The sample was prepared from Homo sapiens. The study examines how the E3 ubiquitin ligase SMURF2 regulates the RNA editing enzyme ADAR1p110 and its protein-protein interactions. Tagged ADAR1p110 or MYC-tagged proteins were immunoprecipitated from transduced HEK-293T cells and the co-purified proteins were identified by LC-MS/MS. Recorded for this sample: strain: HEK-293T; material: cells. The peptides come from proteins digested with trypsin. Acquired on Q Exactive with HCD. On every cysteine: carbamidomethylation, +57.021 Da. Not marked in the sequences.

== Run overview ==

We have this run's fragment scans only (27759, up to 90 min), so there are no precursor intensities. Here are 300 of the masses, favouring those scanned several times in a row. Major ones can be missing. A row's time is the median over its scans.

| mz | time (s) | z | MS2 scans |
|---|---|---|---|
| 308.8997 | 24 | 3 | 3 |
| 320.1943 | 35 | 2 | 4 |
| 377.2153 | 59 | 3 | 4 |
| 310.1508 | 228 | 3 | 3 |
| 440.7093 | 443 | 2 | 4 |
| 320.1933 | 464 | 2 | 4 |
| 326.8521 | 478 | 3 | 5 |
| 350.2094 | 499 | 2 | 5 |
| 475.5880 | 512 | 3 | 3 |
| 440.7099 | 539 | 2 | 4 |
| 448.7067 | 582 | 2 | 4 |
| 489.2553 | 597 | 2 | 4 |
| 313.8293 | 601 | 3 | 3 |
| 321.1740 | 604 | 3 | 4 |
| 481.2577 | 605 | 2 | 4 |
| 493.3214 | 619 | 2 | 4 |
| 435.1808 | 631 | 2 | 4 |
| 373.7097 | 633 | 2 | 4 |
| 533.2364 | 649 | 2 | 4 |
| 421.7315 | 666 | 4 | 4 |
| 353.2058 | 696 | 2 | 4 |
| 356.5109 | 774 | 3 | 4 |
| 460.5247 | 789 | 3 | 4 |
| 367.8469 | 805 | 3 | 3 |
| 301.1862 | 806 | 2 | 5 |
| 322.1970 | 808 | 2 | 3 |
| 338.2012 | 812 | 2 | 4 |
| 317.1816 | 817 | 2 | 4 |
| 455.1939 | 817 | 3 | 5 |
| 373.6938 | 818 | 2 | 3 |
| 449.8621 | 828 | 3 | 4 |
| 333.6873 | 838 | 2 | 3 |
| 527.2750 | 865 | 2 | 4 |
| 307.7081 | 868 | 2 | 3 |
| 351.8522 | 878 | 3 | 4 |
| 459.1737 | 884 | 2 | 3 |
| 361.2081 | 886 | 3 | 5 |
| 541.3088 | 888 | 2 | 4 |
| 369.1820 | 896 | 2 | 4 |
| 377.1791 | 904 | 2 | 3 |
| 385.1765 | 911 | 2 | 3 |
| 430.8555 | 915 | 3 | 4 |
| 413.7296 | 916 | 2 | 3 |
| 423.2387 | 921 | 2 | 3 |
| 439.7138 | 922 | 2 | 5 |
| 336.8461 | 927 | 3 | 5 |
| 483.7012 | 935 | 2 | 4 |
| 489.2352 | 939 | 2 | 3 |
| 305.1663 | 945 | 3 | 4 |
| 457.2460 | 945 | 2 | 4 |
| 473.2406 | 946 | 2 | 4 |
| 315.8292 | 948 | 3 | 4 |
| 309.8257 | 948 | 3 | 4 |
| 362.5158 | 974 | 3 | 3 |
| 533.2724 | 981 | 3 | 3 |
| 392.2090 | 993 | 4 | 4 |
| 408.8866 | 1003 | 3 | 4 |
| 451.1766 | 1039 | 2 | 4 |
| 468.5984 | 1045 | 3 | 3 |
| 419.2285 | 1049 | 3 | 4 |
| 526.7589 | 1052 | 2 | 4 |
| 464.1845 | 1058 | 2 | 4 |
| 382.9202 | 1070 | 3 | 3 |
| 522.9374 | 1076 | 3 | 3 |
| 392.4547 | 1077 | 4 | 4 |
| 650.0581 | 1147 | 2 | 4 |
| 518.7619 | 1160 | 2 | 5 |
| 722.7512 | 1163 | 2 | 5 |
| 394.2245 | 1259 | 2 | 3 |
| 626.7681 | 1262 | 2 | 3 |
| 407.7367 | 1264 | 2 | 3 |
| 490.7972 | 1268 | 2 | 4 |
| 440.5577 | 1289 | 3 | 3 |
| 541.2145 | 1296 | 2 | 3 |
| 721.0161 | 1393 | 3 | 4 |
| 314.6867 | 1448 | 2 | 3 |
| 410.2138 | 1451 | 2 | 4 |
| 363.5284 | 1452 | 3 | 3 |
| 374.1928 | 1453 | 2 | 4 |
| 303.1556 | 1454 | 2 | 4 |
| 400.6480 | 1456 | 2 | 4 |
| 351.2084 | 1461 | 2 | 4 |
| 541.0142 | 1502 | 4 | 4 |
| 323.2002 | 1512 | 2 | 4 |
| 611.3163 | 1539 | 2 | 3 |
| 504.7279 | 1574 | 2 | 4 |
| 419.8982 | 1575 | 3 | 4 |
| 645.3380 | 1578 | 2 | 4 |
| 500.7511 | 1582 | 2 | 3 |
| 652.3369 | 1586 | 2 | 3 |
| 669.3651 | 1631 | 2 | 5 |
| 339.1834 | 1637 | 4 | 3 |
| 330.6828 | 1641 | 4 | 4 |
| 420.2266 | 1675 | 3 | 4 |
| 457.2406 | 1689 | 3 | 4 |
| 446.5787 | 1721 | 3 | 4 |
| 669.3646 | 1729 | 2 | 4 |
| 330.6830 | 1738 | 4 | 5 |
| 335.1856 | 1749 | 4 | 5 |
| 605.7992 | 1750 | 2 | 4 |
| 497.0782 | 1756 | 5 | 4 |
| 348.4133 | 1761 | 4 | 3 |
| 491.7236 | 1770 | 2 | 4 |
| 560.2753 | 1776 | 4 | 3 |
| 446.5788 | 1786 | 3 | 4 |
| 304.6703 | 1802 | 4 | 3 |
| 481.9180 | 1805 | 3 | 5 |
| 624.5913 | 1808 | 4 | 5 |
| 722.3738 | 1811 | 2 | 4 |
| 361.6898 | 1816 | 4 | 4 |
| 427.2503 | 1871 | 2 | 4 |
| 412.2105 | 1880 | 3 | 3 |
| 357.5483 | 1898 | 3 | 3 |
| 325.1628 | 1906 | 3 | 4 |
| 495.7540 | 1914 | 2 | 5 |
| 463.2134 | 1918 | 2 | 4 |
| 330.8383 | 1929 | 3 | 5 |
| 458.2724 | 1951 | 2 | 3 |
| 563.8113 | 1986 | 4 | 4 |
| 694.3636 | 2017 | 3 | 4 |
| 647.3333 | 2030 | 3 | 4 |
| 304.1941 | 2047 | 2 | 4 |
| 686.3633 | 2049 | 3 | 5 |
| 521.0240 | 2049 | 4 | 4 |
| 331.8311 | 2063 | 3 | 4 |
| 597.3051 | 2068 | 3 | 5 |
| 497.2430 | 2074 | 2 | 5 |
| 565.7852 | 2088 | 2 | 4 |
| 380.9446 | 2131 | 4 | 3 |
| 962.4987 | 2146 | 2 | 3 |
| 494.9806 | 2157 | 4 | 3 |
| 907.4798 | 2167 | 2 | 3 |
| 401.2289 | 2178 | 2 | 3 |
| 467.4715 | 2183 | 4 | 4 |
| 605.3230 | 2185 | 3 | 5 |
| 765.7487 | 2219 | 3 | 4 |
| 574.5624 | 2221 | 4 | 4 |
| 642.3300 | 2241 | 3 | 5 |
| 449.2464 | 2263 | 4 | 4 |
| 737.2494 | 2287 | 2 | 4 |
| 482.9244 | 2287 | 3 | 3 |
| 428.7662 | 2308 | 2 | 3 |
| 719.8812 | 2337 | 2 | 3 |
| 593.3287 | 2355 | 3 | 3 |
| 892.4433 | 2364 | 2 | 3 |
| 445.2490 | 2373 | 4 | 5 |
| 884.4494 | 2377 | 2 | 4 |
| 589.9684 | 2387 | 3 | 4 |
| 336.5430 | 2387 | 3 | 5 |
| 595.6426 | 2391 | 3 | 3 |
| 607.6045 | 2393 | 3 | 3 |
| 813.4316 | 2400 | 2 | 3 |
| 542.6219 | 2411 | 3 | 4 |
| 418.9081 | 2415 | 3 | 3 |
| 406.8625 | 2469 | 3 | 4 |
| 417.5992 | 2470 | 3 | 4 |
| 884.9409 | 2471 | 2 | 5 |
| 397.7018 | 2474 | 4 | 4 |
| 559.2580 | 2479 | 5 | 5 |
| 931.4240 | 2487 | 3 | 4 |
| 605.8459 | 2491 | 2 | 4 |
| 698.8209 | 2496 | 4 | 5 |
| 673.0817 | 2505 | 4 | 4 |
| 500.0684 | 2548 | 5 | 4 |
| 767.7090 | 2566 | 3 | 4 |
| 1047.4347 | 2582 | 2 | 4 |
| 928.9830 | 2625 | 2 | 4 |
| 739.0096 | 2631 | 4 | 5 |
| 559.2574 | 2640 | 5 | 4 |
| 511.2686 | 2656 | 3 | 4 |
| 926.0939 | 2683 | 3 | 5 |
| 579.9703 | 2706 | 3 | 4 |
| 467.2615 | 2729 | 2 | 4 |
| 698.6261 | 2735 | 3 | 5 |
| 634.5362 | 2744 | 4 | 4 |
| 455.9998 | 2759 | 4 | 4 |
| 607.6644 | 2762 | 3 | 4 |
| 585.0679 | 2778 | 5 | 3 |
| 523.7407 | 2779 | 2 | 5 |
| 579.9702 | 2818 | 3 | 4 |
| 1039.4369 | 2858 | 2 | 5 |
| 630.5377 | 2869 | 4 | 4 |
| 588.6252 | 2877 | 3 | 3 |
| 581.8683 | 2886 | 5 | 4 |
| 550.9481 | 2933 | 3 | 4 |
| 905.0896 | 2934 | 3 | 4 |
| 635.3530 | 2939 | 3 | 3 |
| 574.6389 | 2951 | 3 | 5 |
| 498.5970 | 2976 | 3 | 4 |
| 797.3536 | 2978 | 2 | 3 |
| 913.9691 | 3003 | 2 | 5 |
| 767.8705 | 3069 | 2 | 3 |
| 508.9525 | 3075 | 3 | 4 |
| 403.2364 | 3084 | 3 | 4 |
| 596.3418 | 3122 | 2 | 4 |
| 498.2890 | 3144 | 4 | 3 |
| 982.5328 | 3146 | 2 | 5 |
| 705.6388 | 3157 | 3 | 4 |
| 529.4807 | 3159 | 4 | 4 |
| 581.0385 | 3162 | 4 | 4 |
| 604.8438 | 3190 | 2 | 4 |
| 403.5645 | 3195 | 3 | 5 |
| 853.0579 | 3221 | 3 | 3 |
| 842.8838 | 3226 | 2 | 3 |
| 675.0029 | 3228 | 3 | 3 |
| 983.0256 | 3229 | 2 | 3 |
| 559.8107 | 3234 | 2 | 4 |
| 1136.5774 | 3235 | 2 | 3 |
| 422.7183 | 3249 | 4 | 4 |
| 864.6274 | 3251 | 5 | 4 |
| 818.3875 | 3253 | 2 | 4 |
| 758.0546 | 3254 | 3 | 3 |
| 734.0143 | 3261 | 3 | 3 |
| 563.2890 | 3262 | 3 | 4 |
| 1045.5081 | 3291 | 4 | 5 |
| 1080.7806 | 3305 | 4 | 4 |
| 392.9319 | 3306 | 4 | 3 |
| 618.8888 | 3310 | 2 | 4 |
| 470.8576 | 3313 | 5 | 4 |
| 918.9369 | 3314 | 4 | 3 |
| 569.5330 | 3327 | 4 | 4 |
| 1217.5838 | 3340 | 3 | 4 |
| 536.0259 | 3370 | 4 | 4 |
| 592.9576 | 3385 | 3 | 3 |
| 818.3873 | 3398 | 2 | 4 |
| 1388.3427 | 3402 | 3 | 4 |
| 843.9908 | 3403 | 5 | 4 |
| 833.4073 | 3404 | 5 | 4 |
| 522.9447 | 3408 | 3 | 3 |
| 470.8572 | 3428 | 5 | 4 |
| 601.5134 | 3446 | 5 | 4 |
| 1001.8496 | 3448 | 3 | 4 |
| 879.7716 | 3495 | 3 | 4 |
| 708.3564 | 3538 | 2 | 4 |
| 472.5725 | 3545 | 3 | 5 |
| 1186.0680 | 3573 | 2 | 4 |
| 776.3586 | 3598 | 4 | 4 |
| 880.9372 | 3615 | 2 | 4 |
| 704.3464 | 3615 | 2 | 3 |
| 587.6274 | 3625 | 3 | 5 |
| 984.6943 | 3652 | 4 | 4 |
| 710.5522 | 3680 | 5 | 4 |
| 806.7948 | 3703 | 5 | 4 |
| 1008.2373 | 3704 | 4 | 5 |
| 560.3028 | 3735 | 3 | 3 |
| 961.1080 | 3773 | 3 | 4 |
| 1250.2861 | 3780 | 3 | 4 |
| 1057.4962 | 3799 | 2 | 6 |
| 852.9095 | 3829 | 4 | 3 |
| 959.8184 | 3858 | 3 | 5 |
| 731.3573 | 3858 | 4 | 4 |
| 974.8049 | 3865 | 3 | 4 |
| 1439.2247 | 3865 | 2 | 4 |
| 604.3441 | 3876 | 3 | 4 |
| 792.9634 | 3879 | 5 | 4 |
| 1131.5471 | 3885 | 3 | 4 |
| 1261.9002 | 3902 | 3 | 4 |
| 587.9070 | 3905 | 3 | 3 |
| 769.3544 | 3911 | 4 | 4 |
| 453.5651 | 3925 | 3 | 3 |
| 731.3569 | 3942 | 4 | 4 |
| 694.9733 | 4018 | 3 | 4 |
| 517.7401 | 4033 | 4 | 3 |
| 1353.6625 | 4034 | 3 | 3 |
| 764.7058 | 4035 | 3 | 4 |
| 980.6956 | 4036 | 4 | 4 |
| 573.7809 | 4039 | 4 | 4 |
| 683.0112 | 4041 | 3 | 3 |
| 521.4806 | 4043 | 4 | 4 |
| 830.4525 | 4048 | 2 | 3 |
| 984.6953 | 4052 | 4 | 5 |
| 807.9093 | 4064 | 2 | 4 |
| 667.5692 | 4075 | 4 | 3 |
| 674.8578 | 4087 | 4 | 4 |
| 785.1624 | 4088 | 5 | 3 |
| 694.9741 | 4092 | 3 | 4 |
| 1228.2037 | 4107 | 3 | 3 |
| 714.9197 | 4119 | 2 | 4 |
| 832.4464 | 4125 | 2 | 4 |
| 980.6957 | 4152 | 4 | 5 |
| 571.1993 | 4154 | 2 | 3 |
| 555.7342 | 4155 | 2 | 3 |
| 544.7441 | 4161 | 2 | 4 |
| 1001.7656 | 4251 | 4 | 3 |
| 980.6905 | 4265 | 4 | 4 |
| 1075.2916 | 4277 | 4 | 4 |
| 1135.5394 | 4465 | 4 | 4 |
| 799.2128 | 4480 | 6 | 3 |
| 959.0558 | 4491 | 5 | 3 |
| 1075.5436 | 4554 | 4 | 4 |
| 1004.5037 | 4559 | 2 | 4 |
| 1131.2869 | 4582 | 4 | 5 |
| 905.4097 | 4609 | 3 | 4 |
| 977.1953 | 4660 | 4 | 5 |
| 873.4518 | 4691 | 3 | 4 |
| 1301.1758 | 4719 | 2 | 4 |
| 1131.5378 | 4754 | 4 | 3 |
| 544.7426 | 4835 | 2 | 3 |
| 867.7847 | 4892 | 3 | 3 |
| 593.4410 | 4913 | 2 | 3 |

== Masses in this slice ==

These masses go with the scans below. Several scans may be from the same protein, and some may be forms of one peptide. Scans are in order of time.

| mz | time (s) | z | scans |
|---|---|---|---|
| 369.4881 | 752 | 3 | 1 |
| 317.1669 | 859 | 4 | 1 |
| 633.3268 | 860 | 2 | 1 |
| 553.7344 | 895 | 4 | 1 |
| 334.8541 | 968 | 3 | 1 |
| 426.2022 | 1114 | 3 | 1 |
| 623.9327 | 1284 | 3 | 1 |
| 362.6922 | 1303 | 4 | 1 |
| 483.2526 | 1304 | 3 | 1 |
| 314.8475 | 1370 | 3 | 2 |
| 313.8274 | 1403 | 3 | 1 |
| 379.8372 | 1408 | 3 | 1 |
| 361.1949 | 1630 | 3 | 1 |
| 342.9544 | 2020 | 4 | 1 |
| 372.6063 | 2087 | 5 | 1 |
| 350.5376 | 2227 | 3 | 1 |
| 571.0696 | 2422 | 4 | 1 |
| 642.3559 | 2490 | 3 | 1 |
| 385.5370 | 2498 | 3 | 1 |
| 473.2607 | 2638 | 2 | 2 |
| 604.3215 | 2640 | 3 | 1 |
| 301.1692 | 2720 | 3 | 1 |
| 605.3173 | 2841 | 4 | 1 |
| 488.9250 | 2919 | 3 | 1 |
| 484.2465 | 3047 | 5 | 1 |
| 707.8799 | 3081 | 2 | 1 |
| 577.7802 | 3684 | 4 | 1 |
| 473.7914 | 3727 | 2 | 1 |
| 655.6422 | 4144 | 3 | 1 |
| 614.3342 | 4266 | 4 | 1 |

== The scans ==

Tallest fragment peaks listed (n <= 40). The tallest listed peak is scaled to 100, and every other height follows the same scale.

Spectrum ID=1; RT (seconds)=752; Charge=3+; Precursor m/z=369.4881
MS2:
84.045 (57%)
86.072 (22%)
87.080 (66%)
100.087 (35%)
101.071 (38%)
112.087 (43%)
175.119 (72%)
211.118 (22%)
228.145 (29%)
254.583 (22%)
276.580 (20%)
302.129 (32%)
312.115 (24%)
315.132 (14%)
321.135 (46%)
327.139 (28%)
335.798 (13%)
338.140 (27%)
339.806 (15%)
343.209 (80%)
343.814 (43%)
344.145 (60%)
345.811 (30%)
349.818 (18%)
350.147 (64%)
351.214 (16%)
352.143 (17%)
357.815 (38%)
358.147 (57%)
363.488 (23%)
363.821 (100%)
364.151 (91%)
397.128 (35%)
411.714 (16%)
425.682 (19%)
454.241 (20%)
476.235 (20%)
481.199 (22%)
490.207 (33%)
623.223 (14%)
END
Assignments: no assignments
Rank 1: unassigned

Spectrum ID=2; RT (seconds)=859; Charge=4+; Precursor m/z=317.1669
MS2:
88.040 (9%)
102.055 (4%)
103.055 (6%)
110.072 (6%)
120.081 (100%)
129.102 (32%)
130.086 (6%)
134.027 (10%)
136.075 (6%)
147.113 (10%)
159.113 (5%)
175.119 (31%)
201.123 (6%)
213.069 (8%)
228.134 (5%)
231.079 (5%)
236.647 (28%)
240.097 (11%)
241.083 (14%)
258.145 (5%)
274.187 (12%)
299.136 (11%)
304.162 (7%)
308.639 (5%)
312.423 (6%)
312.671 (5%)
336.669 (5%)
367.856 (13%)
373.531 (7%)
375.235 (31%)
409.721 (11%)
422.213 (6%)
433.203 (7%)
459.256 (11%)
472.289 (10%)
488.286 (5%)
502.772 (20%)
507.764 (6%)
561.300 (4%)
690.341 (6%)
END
Assignments:
F immonium	120.081
y1	175.119
y8 2+	502.772
y7 2+	459.256
y6 2+	409.721
y2	304.162
y3	433.203
y9 3+	373.531
y5	690.341
int KE	258.145
y5-H2O 2+	336.669
y4	561.300
E immonium	102.055
Rank 1: FNSVKEKEER, 99%
Source protein: Structural maintenance of chromosomes protein 3 (SMC3, Q9UQE7)

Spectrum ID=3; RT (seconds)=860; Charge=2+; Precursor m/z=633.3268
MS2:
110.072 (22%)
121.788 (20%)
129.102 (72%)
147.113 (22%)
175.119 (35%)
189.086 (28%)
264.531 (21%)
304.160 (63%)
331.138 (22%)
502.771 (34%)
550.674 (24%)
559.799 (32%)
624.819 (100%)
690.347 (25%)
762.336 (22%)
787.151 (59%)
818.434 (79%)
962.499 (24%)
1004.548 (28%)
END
Same neutral mass as scan 2, at another charge and at about the same time. Shared peaks include that scan's y1, y2, y5 and y8 2+.
Assignments:
precursor-NH3 2+	624.819
y6	818.434
y2	304.160
y1	175.119
y8 2+	502.771
y9 2+	559.799
y8	1004.548
y5	690.347
b8	962.499
b3-H2O	331.138
Rank 1: FNSVKEKEER, 99%
Source protein: Structural maintenance of chromosomes protein 3 (SMC3, Q9UQE7)

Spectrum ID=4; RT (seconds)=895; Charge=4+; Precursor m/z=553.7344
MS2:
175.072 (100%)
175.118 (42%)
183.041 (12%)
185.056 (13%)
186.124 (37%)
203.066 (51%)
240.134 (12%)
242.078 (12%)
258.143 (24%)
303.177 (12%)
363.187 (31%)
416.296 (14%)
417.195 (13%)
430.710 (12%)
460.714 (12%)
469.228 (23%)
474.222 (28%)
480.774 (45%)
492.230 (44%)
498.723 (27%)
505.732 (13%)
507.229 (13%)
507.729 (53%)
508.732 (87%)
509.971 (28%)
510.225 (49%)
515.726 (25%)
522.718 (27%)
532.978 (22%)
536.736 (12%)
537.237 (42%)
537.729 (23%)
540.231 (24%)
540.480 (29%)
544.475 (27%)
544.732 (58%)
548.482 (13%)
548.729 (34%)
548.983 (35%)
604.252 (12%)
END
Assignments: no assignments
Rank 1: none found

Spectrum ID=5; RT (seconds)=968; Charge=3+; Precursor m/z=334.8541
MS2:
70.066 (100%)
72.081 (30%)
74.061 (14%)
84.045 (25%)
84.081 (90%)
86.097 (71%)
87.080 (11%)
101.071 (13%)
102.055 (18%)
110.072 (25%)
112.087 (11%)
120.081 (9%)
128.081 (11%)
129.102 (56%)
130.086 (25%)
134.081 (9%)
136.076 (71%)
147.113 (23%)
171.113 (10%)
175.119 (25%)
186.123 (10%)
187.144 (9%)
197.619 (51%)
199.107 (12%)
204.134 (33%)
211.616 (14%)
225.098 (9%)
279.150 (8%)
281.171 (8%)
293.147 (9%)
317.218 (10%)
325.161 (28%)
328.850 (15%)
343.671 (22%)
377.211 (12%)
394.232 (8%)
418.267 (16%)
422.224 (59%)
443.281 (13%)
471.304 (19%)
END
Assignments:
K-NH3 immonium	84.081
Y immonium	136.076
L/I immonium	86.097
b4	422.224
y1-H2O	129.102
y2	204.134
y1-NH3	130.086
H immonium	110.072
y1	147.113
b6 2+	343.671
y4	418.267
precursor-H2O 3+	328.850
b4 2+	211.616
y1 2+	74.061
R-NH3 immonium	112.087
y2-H2O	186.123
int IG	171.113
y3	317.218
b3-H2O 2+	134.081
b5 2+	293.147
a4	394.232
Rank 1: ARGHYTIGK, 99%
Source protein: Tubulin alpha-1B chain (TUBA1B, P68363) (or a close relative)

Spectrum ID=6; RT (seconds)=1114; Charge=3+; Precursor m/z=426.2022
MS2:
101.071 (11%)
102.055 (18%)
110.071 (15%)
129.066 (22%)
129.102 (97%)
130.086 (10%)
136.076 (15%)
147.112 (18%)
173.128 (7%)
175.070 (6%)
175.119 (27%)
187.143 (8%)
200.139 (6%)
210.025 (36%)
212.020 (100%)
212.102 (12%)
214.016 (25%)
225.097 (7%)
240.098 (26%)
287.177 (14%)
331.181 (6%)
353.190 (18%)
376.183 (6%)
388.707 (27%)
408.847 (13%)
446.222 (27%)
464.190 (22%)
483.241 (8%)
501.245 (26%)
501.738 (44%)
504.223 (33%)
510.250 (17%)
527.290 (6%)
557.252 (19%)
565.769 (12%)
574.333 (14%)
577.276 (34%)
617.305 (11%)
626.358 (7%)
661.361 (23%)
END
Assignments:
y8-NH3 2+	501.738
y4	577.276
y7 2+	446.222
y6 2+	388.707
y1	175.119
y8-H2O 2+	501.245
b2-H2O	240.098
y3	464.190
a1	102.055
y5 2+	353.190
y8 2+	510.250
y9-NH3 2+	565.769
Q immonium	101.071
Rank 1: EQQDAKLCER, 99%
Source protein: Tripartite motif-containing protein 26 (TRIM26, Q12899)

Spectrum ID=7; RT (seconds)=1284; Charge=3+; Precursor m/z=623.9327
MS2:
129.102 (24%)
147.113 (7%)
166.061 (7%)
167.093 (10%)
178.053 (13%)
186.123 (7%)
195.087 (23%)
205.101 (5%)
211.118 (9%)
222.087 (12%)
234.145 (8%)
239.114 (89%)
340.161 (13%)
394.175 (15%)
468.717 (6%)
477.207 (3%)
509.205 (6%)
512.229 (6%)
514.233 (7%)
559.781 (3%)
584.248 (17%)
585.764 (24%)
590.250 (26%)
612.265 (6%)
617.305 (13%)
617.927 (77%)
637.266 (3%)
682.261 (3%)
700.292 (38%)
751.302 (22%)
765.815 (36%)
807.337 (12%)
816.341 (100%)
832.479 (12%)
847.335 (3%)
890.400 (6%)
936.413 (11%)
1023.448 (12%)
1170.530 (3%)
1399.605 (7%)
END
Assignments:
y15 2+	816.341
b2	239.114
precursor-H2O 3+	617.927
y13 2+	700.292
y14 2+	765.815
y16 3+	590.250
y10 2+	585.764
y1-H2O	129.102
y6	751.302
y3	394.175
b3	340.161
y9	1023.448
y15-H2O 2+	807.337
y8	936.413
a2	211.118
y2	234.145
int GK	186.123
y1	147.113
y13	1399.605
y9 2+	512.229
y8 2+	468.717
y4	509.205
b7-H2O	682.261
y10	1170.530
b8	847.335
y5	637.266
Rank 1: THTMGGDFSGKNQDCSK, 99%
Source protein: Kinesin-like protein KIF2A (KIF2A, O00139)

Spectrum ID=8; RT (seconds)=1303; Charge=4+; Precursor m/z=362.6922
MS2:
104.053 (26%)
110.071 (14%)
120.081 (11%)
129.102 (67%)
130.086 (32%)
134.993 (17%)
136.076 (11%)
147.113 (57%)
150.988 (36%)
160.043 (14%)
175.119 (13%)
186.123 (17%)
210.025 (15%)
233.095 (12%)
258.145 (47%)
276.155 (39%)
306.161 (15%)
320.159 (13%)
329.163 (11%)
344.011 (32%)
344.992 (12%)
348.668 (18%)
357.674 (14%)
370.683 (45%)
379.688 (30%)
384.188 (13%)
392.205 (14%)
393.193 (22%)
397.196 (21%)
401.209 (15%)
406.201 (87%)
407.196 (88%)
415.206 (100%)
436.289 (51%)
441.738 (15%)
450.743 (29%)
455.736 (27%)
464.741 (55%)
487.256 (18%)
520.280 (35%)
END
Assignments:
b7 2+	415.206
y3	407.196
b7-H2O 2+	406.201
y1-H2O	129.102
y1	147.113
b8 2+	464.741
y2-H2O	258.145
b6-H2O 2+	370.683
y2	276.155
y4	520.280
y1-NH3	130.086
b6 2+	379.688
b8-H2O 2+	455.736
M immonium	104.053
H immonium	110.071
b5-H2O 2+	320.159
b5 2+	329.163
Rank 1: EHRPHTAVLMEK, 99%
Source protein: Tripartite motif-containing protein 26 (TRIM26, Q12899)

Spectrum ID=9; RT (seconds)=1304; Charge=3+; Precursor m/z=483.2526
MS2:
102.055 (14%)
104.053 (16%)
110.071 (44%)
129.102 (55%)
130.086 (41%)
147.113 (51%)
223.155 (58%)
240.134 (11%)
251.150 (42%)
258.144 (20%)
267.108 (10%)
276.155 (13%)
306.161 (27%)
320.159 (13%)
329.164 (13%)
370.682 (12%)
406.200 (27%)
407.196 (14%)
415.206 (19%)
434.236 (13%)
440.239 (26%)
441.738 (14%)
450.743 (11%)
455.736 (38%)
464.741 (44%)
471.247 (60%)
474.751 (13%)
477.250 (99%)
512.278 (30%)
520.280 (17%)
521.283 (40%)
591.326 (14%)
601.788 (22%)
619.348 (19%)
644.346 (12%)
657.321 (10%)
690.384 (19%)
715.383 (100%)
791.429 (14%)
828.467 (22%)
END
Same neutral mass as scan 8, at another charge and at about the same time. The peaks in common include scan 8's b5 2+, b7 2+, b8 2+, y1, y2, y3 and y4.
Assignments:
precursor-H2O 3+	477.250
y1-H2O	129.102
y1	147.113
b8 2+	464.741
H immonium	110.071
y1-NH3	130.086
b9 2+	521.283
b8-H2O 2+	455.736
b9-H2O 2+	512.278
b7-H2O 2+	406.200
y11 3+	440.239
y2-H2O	258.144
y5	619.348
b7 2+	415.206
y6	690.384
y4	520.280
M immonium	104.053
y3	407.196
y7	791.429
y10 2+	591.326
a1	102.055
b5 2+	329.164
b5-H2O 2+	320.159
y2	276.155
b6-H2O 2+	370.682
b2	267.108
b5	657.321
Rank 1: EHRPHTAVLMEK, 99%
Source protein: Tripartite motif-containing protein 26 (TRIM26, Q12899)

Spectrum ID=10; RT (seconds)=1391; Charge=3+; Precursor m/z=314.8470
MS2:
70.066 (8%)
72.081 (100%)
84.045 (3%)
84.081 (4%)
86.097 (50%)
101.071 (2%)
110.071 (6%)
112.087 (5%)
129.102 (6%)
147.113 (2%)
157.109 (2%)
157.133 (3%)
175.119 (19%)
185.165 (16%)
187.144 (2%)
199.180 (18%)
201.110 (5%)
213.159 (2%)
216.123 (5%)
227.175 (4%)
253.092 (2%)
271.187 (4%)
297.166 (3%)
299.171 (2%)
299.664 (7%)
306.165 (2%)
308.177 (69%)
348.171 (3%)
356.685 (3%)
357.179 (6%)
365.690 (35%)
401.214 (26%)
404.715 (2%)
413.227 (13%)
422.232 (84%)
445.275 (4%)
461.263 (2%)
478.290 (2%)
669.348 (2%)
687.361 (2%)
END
Assignments:
V immonium	72.081
y6 2+	422.232
y4 2+	308.177
L/I immonium	86.097
y5 2+	365.690
y1	175.119
a2	185.165
y6-H2O 2+	413.227
y4-NH3 2+	299.664
y5-NH3 2+	357.179
H immonium	110.071
R-NH3 immonium	112.087
y5-H2O 2+	356.685
y3-NH3	461.263
int DH	253.092
y1-H2O	157.109
b2	213.159
y3	478.290
Rank 1: VLDHFRR, 99%
Source protein: Structural maintenance of chromosomes protein 3 (SMC3, Q9UQE7)

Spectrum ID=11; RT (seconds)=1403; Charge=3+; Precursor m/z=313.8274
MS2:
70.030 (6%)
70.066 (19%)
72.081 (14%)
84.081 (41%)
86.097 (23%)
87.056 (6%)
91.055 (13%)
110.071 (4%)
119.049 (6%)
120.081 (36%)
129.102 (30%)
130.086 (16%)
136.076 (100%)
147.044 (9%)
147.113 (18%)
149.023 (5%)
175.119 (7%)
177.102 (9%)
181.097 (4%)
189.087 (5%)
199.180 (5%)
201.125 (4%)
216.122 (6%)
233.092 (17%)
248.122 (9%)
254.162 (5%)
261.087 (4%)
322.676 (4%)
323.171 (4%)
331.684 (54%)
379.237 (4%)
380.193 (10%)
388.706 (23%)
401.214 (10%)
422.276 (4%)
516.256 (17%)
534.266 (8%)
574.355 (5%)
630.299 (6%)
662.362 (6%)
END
Assignments:
Y immonium	136.076
y5 2+	331.684
K-NH3 immonium	84.081
F immonium	120.081
y1-H2O	129.102
y6 2+	388.706
P immonium	70.066
y1	147.113
int PRFD	516.256
y1-NH3	130.086
y6-NH3 2+	380.193
N immonium	87.056
y5	662.362
int PR	254.162
b2-NH3	261.087
y5-NH3 2+	323.171
y5-H2O 2+	322.676
Rank 1: YNPRFDK, 95%
Source protein: Structural maintenance of chromosomes protein 3 (SMC3, Q9UQE7)

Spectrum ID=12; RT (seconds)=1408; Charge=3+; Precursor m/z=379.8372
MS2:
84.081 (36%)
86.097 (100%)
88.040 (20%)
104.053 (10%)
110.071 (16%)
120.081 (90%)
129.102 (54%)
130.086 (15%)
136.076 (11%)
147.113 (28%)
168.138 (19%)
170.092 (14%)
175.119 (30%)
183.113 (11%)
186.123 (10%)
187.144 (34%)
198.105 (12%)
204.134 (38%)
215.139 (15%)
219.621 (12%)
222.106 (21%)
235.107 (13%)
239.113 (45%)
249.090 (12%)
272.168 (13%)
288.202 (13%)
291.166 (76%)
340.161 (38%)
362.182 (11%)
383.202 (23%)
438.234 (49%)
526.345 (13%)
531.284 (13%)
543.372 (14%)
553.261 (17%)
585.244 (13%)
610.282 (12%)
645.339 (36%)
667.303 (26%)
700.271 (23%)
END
Relative to scan 7, the neutral mass is about 732.29 Da lighter. Recurring here: that scan's b2, b3 and y1. Shifted by that mass, divided by the ion's charge: that scan's y9 to 291.166 (y3 here), y10 to 438.234 (y4 here), y10 2+ to 219.621 (y4 2+ here), y13 to 667.303 (y7 here).
Assignments:
F immonium	120.081
y3	291.166
y1-H2O	129.102
y4	438.234
b2	239.113
y2	204.134
b3	340.161
K-NH3 immonium	84.081
y1	147.113
y7	667.303
b7	700.271
D immonium	88.040
y5	553.261
H immonium	110.071
y1-NH3	130.086
int FS	235.107
b6	585.244
y6	610.282
y4 2+	219.621
y2-H2O	186.123
M immonium	104.053
Rank 1: THTMGGDFSGK, 99%
Source protein: Kinesin-like protein KIF2A (KIF2A, O00139)

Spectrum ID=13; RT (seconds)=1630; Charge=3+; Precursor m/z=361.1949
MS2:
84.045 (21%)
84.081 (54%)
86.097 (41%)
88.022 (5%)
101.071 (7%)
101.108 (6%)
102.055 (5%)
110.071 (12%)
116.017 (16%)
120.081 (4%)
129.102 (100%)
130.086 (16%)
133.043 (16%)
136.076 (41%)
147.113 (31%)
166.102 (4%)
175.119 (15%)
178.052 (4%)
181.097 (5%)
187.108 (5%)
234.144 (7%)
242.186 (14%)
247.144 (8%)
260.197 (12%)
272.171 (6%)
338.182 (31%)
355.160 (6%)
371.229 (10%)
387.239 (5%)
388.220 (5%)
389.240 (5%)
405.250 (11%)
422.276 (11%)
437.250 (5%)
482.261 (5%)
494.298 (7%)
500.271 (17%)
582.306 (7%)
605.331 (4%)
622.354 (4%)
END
Assignments:
y1-H2O	129.102
K-NH3 immonium	84.081
Y immonium	136.076
L/I immonium	86.097
y1	147.113
E-H2O immonium	84.045
y4-NH3	500.271
y1-NH3	130.086
C(cam) immonium	133.043
b2	242.186
y2	260.197
b3	405.250
y3-H2O	371.229
Q immonium	101.071
a1	101.108
b3-H2O	387.239
b3-NH3	388.220
y3	389.240
E immonium	102.055
Rank 1: KLYCQELK, 99%
Source protein: Guanine nucleotide-binding protein-like 3 (GNL3, Q9BVP2)

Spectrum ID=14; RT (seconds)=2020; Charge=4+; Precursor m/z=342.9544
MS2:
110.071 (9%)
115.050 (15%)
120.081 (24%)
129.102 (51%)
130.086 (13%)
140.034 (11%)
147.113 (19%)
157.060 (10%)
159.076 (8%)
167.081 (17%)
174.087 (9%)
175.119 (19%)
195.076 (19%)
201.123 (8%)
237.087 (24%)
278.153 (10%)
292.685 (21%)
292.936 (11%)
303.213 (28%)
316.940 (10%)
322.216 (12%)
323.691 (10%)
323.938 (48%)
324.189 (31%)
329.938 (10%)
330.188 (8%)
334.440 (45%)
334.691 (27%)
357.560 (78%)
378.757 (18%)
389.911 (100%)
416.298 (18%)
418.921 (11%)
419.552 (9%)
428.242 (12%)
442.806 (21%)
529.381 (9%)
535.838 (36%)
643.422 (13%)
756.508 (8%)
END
Assignments:
y10 3+	389.911
y9 3+	357.560
y9 2+	535.838
y2	303.213
y10 4+	292.685
y7 2+	442.806
y1	175.119
y3	416.298
y6 2+	378.757
y5	643.422
y5 2+	322.216
y10 4+ isotope	292.936
y11 3+	418.921
a2	174.087
y4	529.381
y6	756.508
Rank 1: NSPGEKINLLKR, 99%
Source protein: Interferon-inducible double-stranded RNA-dependent protein kinase activator A (PRKRA, O75569)

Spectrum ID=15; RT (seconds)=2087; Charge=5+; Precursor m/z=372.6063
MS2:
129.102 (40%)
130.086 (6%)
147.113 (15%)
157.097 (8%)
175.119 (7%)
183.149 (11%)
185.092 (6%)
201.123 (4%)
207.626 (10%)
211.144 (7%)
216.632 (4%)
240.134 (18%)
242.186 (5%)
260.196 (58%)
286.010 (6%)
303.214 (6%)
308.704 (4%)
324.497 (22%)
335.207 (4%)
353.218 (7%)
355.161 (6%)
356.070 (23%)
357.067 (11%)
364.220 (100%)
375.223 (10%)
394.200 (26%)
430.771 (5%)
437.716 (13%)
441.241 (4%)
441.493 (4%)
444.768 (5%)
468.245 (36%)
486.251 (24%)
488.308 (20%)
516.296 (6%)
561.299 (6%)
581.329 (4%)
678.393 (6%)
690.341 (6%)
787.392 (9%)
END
Assignments:
y6 2+	394.200
y8 3+	324.497
y7 2+	437.716
a2	183.149
y3-H2O 2+	207.626
y6	787.392
b2	211.144
y1	175.119
y2	303.214
y5	690.341
y4	561.299
b8 2+	444.768
y3 2+	216.632
Rank 1: PLAKDLLHPSPEEEKR, 99%
Source protein: Small ribosomal subunit protein eS27 (RPS27, P42677)

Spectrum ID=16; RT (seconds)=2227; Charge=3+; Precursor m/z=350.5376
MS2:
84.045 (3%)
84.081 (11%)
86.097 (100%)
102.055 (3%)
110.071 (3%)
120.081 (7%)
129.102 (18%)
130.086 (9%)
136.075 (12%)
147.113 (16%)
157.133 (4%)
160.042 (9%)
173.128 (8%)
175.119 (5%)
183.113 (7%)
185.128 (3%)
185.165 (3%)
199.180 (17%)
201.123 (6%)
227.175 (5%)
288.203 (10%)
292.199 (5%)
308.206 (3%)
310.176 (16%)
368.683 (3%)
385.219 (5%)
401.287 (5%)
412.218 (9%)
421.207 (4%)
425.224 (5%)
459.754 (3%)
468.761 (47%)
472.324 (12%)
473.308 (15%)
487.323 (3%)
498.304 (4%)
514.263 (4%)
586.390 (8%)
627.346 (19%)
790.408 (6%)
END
Assignments:
L/I immonium	86.097
y7 2+	468.761
y1-H2O	129.102
a2	199.180
y2	310.176
y1	147.113
Y immonium	136.075
K-NH3 immonium	84.081
y6 2+	412.218
y1-NH3	130.086
int LRD	385.219
b2	227.175
int RDLE	514.263
b4	498.304
y3-H2O	421.207
E immonium	102.055
y7-H2O 2+	459.754
E-H2O immonium	84.045
Rank 1: LLRDLEYK, 99%
Source protein: Tripartite motif-containing protein 26 (TRIM26, Q12899)

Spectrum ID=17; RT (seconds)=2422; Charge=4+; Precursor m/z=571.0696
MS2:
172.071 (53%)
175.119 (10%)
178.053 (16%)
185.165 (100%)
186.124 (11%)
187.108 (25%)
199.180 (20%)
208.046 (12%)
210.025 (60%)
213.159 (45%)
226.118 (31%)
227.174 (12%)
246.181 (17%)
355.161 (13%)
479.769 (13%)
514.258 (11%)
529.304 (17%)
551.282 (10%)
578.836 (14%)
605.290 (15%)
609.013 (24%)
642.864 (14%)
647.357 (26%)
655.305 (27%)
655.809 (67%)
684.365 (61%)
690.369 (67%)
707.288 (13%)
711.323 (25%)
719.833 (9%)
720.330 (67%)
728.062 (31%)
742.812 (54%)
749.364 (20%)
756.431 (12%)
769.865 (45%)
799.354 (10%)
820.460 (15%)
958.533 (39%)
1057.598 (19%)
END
Assignments:
a2	185.165
y18 3+	690.369
b2	213.159
y8	958.533
y19 3+	728.062
y17 3+	647.357
y16 3+	609.013
y9	1057.598
y2	246.181
y9 2+	529.304
y14 2+	820.460
y10 2+	578.836
y11 2+	642.864
y8 2+	479.769
y13 2+	756.431
int GK	186.124
int EREV	514.258
Rank 1: VLEDGKQQVQVVGLQEREVK, 99%
Source protein: Kinesin-like protein KIF2A (KIF2A, O00139)

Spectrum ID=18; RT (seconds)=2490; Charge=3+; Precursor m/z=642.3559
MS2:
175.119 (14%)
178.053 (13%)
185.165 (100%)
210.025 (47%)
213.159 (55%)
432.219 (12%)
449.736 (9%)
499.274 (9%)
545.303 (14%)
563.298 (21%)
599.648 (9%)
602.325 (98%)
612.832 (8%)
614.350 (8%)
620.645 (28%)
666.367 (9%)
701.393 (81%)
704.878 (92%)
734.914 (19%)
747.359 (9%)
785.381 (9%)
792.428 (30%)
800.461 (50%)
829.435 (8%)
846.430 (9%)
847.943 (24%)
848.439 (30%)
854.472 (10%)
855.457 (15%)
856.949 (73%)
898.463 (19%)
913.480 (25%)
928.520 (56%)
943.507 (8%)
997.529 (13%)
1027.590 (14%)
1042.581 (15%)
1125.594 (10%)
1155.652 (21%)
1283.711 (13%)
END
Against scan 17, the neutral mass is about 356.20 Da lighter. The peaks in common include that scan's b2. Shifted by that mass: scan 17's y8 to 602.325 (y5 here), y9 to 701.393 (y6 here).
Assignments:
a2	185.165
y5	602.325
y6	701.393
y15 2+	856.949
y8	928.520
b2	213.159
y7	800.461
y15-NH3 2+	848.439
y14 2+	792.428
y15-H2O 2+	847.943
y10	1155.652
b10 2+	563.298
y13 2+	734.914
b8	898.463
y9	1027.590
y4	545.303
y1	175.119
b9	997.529
y11	1283.711
y3	432.219
b10	1125.594
b8 2+	449.736
b11 2+	612.832
Rank 1: VLEDGKQQVQVVGLQER, 99%
Source protein: Kinesin-like protein KIF2A (KIF2A, O00139)

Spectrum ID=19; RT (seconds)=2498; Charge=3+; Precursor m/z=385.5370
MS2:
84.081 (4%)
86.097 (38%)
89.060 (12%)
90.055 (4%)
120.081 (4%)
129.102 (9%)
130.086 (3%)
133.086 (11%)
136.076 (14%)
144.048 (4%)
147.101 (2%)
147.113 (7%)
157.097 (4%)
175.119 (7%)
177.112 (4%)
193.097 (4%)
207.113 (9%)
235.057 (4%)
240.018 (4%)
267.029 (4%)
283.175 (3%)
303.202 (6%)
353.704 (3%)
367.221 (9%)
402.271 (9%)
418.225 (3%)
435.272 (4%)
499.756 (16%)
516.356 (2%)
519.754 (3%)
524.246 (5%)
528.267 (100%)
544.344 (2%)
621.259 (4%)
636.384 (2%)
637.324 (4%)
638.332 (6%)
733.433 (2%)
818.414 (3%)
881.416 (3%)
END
Assignments:
y8 2+	528.267
L/I immonium	86.097
y7 2+	499.756
Y immonium	136.076
a2	129.102
y1	175.119
y3	435.272
F immonium	120.081
b2	157.097
y8-NH3 2+	519.754
y5 2+	353.704
y6-NH3	818.414
y6 2+	418.225
Rank 1: VGYERDFLR, 99%
Source protein: Luc7-like protein 3 (LUC7L3, O95232)

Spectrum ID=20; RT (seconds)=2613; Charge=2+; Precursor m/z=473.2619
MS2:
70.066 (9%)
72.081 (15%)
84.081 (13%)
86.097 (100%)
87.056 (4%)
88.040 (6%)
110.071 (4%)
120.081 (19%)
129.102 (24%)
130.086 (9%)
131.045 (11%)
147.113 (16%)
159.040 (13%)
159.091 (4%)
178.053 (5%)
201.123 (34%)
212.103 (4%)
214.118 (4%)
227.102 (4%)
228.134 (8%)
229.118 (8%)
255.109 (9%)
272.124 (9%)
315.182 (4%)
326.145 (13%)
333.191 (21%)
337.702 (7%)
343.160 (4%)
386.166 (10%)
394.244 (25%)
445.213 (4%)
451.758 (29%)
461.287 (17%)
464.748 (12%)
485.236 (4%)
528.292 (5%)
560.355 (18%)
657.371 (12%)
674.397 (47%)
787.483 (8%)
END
Assignments:
L/I immonium	86.097
y5	674.397
y6 2+	394.244
y1-H2O	129.102
y2	333.191
y4	560.355
y3	461.287
y1	147.113
V immonium	72.081
K-NH3 immonium	84.081
b1	159.040
y5-NH3	657.371
precursor-NH3 2+	464.748
a1	131.045
b3	386.166
b2	272.124
y1-NH3	130.086
y6	787.483
int IN	228.134
y5 2+	337.702
D immonium	88.040
int NVKW	528.292
y2-H2O	315.182
b4	485.236
int NV	214.118
N immonium	87.056
W immonium	159.091
Rank 1: [+43.0058]-DINVKWK, 90%

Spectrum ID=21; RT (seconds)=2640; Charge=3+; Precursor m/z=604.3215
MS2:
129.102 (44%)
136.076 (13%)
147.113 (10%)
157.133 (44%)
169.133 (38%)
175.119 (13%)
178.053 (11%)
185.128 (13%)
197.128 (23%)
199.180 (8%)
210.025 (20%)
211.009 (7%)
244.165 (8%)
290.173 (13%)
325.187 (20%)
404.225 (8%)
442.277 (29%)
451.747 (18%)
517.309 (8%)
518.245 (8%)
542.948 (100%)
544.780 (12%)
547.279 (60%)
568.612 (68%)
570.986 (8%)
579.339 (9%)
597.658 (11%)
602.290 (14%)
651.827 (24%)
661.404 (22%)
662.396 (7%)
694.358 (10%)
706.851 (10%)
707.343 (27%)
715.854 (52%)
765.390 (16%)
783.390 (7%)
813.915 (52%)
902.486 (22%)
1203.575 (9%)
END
Assignments:
y15 3+	542.948
y13 2+	715.854
y15 2+	813.915
a2	157.133
y13-NH3 2+	707.343
y12 2+	651.827
y8	902.486
int PVQ	325.187
y8 2+	451.747
y14 2+	765.390
y11 2+	602.290
y1	175.119
b2	185.128
y10 2+	544.780
y13-H2O 2+	706.851
y11	1203.575
y5	517.309
y4	404.225
Rank 1: AIPVQVDGEPCKLAASR, 99%
Source protein: Diacylglycerol kinase zeta (DGKZ, Q13574)

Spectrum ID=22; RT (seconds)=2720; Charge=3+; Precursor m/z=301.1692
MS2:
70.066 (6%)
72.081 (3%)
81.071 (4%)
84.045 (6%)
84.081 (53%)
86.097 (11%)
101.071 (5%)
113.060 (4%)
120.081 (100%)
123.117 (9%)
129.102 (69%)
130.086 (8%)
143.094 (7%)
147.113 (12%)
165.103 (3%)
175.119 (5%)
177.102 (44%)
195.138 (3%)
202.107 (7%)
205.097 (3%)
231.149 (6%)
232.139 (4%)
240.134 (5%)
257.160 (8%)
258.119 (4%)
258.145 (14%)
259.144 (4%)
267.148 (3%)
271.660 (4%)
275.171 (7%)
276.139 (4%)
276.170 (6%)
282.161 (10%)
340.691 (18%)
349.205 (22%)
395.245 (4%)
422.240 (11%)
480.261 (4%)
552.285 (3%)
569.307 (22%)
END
Assignments:
F immonium	120.081
y1-H2O	129.102
K-NH3 immonium	84.081
a2	177.102
y5 2+	349.205
y4	569.307
y5-NH3 2+	340.691
y2-NH3	258.145
y1	147.113
y3	422.240
y6 3+	282.161
y1-NH3	130.086
y2-H2O	257.160
y2	275.171
Q-NH3 immonium	84.045
int FK	276.170
Q immonium	101.071
b4	480.261
b2	205.097
y4-NH3	552.285
Rank 1: GFKFFQK, 99%
Source protein: Polypyrimidine tract-binding protein 1 (PTBP1, P26599)

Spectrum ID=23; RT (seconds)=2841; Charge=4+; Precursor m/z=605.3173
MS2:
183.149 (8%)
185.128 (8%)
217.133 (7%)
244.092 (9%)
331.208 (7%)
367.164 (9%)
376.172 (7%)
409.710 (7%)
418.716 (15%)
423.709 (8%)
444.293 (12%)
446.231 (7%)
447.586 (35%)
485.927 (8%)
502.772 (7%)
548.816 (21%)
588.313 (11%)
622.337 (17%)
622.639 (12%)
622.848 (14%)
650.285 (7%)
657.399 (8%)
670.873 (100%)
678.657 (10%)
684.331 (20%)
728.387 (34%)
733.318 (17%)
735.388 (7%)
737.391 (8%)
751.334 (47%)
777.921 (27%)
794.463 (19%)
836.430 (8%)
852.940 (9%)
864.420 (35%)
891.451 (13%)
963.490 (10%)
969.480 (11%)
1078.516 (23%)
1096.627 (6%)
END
Assignments:
y12 2+	670.873
b6	751.334
y12 3+	447.586
b7	864.420
y13 2+	728.387
y14 2+	777.921
b9	1078.516
y10 2+	548.816
y7	794.463
b6-H2O	733.318
y4	444.293
b8	963.490
int DQ	244.092
b6-H2O 2+	367.164
y6	657.399
y13 3+	485.927
a7	836.430
b7-H2O 2+	423.709
b6 2+	376.172
b5	650.285
y3	331.208
y10	1096.627
Rank 1: SYRDQTIVDPFSSKHNVIVGR, 99%
Source protein: Structural maintenance of chromosomes protein 3 (SMC3, Q9UQE7)

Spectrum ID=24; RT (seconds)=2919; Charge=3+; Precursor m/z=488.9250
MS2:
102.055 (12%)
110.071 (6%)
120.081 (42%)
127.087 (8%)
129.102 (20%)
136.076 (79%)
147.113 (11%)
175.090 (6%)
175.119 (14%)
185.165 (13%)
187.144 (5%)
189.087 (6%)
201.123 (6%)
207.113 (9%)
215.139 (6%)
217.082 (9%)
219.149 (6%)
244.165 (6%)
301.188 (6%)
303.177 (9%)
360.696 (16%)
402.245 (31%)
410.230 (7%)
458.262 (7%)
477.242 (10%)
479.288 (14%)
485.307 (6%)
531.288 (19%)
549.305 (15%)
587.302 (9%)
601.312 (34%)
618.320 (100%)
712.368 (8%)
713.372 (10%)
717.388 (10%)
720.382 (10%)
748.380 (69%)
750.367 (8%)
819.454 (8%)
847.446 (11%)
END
Assignments:
y5	618.320
b6	748.380
F immonium	120.081
b5	601.312
y3	402.245
y4	531.288
y1	175.119
E immonium	102.055
b7	847.446
a6	720.382
y6	717.388
int SE	217.082
y2	303.177
a7	819.454
int SE-CO	189.087
Rank 1: ALRMEFVSEVQR, 99%
Source protein: Small ribosomal subunit protein mS26 (MRPS26, Q9BYN8)
Likely co-fragmented peptide: KSEIEYYAM[+15.9949]LAK (3+, m/z 487.91): y1 147.113, b4 458.262, y5 549.305, b5 587.302, y6 712.368, b6 750.367

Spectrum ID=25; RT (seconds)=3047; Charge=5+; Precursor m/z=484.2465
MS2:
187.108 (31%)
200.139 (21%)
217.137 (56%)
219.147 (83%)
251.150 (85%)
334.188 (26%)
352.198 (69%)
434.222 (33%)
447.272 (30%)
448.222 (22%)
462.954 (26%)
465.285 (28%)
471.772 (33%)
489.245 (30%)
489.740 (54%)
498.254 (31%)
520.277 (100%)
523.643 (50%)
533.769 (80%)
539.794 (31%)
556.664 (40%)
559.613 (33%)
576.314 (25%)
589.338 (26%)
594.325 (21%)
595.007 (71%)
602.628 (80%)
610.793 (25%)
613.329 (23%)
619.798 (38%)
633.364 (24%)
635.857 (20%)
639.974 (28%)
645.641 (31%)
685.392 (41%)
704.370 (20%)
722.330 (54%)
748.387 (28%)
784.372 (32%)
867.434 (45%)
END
Assignments:
b2	251.150
y8 2+	533.769
b3	352.198
y7-NH3 2+	489.740
y6	867.434
b10 2+	619.798
y6 2+	434.222
y7 2+	498.254
b4-H2O	447.272
y7-H2O 2+	489.245
b4	465.285
b3-H2O	334.188
y4	576.314
b10-H2O 2+	610.793
y3	448.222
b5	594.325
y5	704.370
Rank 1: LHTLEEEKEELAQYQKWDK, 99%
Source protein: Structural maintenance of chromosomes protein 3 (SMC3, Q9UQE7)

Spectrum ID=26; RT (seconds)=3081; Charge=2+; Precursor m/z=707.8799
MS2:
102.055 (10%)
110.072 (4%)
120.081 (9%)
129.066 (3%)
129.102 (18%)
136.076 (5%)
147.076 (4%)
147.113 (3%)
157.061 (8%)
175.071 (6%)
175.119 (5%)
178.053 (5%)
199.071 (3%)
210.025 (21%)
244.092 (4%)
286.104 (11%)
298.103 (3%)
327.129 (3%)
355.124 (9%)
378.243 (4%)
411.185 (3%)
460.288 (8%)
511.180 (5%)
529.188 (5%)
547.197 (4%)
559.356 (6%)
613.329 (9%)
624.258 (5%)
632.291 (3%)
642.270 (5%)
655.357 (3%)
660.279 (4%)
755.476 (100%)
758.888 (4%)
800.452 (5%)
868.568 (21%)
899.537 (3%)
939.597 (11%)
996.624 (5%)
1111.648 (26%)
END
Assignments:
y7	755.476
y11	1111.648
y8	868.568
y9	939.597
b3-H2O	286.104
E immonium	102.055
y4	460.288
b2-H2O	157.061
b2	175.071
y5	559.356
b7-H2O	642.270
b6-H2O	529.188
y10	996.624
y1	175.119
a2	147.076
int N[+0.9840]GA	244.092
y7 2+	378.243
b6	547.197
b7	660.279
y13-H2O 2+	655.357
int GA	129.066
a7	632.291
Rank 1: SSEN[+0.9840]GALPVVSVVR, 99%
Source protein: Exosome complex component CSL4 (EXOSC1, Q9Y3B2)

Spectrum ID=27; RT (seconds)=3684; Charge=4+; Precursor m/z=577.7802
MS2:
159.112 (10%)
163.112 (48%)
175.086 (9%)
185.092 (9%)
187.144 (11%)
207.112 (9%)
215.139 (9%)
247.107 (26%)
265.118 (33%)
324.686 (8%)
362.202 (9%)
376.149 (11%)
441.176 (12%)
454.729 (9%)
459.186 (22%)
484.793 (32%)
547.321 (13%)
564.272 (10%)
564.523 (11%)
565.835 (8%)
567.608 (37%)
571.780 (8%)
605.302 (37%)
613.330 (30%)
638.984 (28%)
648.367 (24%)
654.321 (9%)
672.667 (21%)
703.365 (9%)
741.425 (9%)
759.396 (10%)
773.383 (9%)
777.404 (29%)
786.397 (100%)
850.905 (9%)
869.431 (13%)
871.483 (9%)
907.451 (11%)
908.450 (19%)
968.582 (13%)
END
Assignments:
y16 3+	605.302
y15 3+	567.608
a2	265.118
y8	777.404
y17 3+	638.984
y7	648.367
y18 3+	672.667
y9	908.450
y6	547.321
int TI-CO	187.144
y16 2+	907.451
b3-H2O	376.149
y8-H2O	759.396
int TI	215.139
y15 2+	850.905
y9 2+	454.729
y4	362.202
y11 2+	571.780
y7 2+	324.686
Rank 1: EYTTICRLESFMETGKGASK, 99%
Source protein: Interferon-inducible double-stranded RNA-dependent protein kinase activator A (PRKRA, O75569)

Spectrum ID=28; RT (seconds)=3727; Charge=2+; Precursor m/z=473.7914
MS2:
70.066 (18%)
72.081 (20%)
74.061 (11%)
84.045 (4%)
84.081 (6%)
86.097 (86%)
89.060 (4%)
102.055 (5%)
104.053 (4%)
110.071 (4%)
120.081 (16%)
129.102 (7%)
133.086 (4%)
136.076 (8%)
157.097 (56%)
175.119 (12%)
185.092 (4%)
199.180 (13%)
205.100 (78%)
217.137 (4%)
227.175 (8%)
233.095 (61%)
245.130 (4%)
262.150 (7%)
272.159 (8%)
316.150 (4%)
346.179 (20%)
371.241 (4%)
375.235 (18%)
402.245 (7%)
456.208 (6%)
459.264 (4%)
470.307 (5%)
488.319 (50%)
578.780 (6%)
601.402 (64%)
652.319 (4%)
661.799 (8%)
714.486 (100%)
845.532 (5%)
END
Assignments:
y6	714.486
L/I immonium	86.097
a2	205.100
y5	601.402
b2	233.095
y4	488.319
b3	346.179
y3	375.235
int LL-CO	199.180
y1	175.119
a1	74.061
int LL	227.175
y4-H2O	470.307
y7	845.532
M immonium	104.053
b4	459.264
int ML-CO	217.137
int ML	245.130
Rank 1: TMLLLSLR, 70%

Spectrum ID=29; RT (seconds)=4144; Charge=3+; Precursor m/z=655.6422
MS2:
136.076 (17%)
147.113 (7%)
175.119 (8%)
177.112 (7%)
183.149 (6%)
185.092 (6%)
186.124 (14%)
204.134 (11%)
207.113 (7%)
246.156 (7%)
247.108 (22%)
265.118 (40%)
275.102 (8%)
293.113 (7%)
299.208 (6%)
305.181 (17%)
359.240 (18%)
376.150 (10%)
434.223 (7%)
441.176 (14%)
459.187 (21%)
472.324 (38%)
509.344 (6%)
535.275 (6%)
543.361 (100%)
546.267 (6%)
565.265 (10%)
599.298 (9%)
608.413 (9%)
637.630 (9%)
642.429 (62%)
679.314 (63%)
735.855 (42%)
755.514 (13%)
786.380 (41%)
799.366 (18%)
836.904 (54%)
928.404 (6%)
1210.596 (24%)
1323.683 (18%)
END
Against scan 27, the neutral mass is about 343.19 Da lighter. Moved by the same mass, divided by the ion's charge: scan 27's y6 to 204.134 (y2 here), y7 to 305.181 (y3 here), y8 to 434.223 (y4 here), y9 to 565.265 (y5 here), y15 2+ to 679.314 (y11 2+ here).
Assignments:
y11 2+	679.314
y14 2+	836.904
y12 2+	735.855
y13 2+	786.380
a2	265.118
y7	799.366
y3	305.181
Y immonium	136.076
y2-H2O	186.124
y2	204.134
y5	565.265
b3-H2O	376.150
y10 2+	599.298
b2-H2O	275.102
y4	434.223
b2	293.113
y1	147.113
y8	928.404
Rank 1: EYTTICRLESFMETGK, 99%
Source protein: Interferon-inducible double-stranded RNA-dependent protein kinase activator A (PRKRA, O75569)

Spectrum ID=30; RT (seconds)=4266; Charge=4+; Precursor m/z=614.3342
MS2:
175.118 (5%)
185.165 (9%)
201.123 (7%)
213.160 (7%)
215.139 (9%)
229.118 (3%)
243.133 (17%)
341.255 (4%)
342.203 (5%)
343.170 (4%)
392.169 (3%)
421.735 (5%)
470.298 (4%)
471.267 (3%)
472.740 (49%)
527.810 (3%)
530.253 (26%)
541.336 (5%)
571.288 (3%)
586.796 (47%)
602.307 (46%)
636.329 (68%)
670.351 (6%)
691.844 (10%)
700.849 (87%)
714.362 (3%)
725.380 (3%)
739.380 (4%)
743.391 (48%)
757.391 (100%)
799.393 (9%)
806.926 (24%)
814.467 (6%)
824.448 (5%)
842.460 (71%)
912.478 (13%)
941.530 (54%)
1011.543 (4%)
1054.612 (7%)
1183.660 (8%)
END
Assignments:
y13 2+	757.391
y12 2+	700.849
b8	842.460
y11 2+	636.329
b9	941.530
y8 2+	472.740
b7	743.391
y10 2+	586.796
y5	602.307
y9 2+	530.253
y14 2+	806.926
int IE	243.133
y12-H2O 2+	691.844
int VI-CO	185.165
int IE-CO	215.139
b11	1183.660
int EV-CO	201.123
b10	1054.612
int VI	213.160
a8	814.467
b5	541.336
int VIE	342.203
y1	175.118
b8-H2O	824.448
b8 2+	421.735
int DAR	343.170
b3	341.255
b4	470.298
y3	392.169
b7-H2O	725.380
b9 2+	471.267
int EV	229.118
b10 2+	527.810
Rank 1: KVIEASDVVLEVLDARDPLGCR, 99%
Source protein: Guanine nucleotide-binding protein-like 3 (GNL3, Q9BVP2)

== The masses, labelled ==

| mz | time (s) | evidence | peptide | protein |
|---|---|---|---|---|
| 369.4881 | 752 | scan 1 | unknown | - |
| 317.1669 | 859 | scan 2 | FNSVKEKEER | SMC3 |
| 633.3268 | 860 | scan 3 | FNSVKEKEER | SMC3 |
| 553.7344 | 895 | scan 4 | unknown | - |
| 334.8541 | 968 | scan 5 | ARGHYTIGK | TUBA1B (or a close relative) |
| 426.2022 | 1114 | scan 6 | EQQDAKLCER | TRIM26 |
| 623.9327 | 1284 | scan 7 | THTMGGDFSGKNQDCSK | KIF2A |
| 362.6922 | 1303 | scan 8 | EHRPHTAVLMEK | TRIM26 |
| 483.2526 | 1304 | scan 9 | EHRPHTAVLMEK | TRIM26 |
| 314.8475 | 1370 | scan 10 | VLDHFRR | SMC3 |
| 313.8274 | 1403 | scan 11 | YNPRFDK | SMC3 |
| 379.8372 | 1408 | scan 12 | THTMGGDFSGK | KIF2A |
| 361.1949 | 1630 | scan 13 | KLYCQELK | GNL3 |
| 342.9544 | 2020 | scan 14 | NSPGEKINLLKR | PRKRA |
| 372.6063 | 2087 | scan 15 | PLAKDLLHPSPEEEKR | RPS27 |
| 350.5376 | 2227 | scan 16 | LLRDLEYK | TRIM26 |
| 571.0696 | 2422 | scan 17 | VLEDGKQQVQVVGLQEREVK | KIF2A |
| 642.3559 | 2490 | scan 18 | VLEDGKQQVQVVGLQER | KIF2A |
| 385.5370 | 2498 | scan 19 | VGYERDFLR | LUC7L3 |
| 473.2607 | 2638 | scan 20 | [+43.0058]-DINVKWK | - |
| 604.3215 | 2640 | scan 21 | AIPVQVDGEPCKLAASR | DGKZ |
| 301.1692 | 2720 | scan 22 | GFKFFQK | PTBP1 |
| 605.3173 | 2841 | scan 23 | SYRDQTIVDPFSSKHNVIVGR | SMC3 |
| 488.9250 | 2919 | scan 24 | ALRMEFVSEVQR | MRPS26 |
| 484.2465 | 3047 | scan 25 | LHTLEEEKEELAQYQKWDK | SMC3 |
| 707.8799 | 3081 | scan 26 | SSEN[+0.9840]GALPVVSVVR | EXOSC1 |
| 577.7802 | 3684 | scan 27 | EYTTICRLESFMETGKGASK | PRKRA |
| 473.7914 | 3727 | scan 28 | TMLLLSLR (uncertain) | - |
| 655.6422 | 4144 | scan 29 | EYTTICRLESFMETGK | PRKRA |
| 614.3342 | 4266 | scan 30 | KVIEASDVVLEVLDARDPLGCR | GNL3 |

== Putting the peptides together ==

- Scans 2, 3, 10, 11, 23 and 25: 5 peptides of Structural maintenance of chromosomes protein 3 (SMC3, Q9UQE7). These scans cover residues 13-33, 200-218, 351-360, 515-521 and 615-621 of its 1217 residues.
- Scans 6, 8, 9 and 16: 3 peptides of Tripartite motif-containing protein 26 (TRIM26, Q12899). These scans cover residues 95-104, 129-140 and 304-311 of its 539 residues.
- Scans 7, 12, 17 and 18: 4 peptides of Kinesin-like protein KIF2A (KIF2A, O00139). These scans cover residues 320-336 and 386-405 of its 706 residues.
- Scans 13 and 30: 2 peptides of Guanine nucleotide-binding protein-like 3 (GNL3, Q9BVP2). These scans cover residues 128-157 of its 549 residues.
- Scans 14, 27 and 29: 3 peptides of Interferon-inducible double-stranded RNA-dependent protein kinase activator A (PRKRA, O75569). These scans cover residues 158-177 and 220-231 of its 313 residues.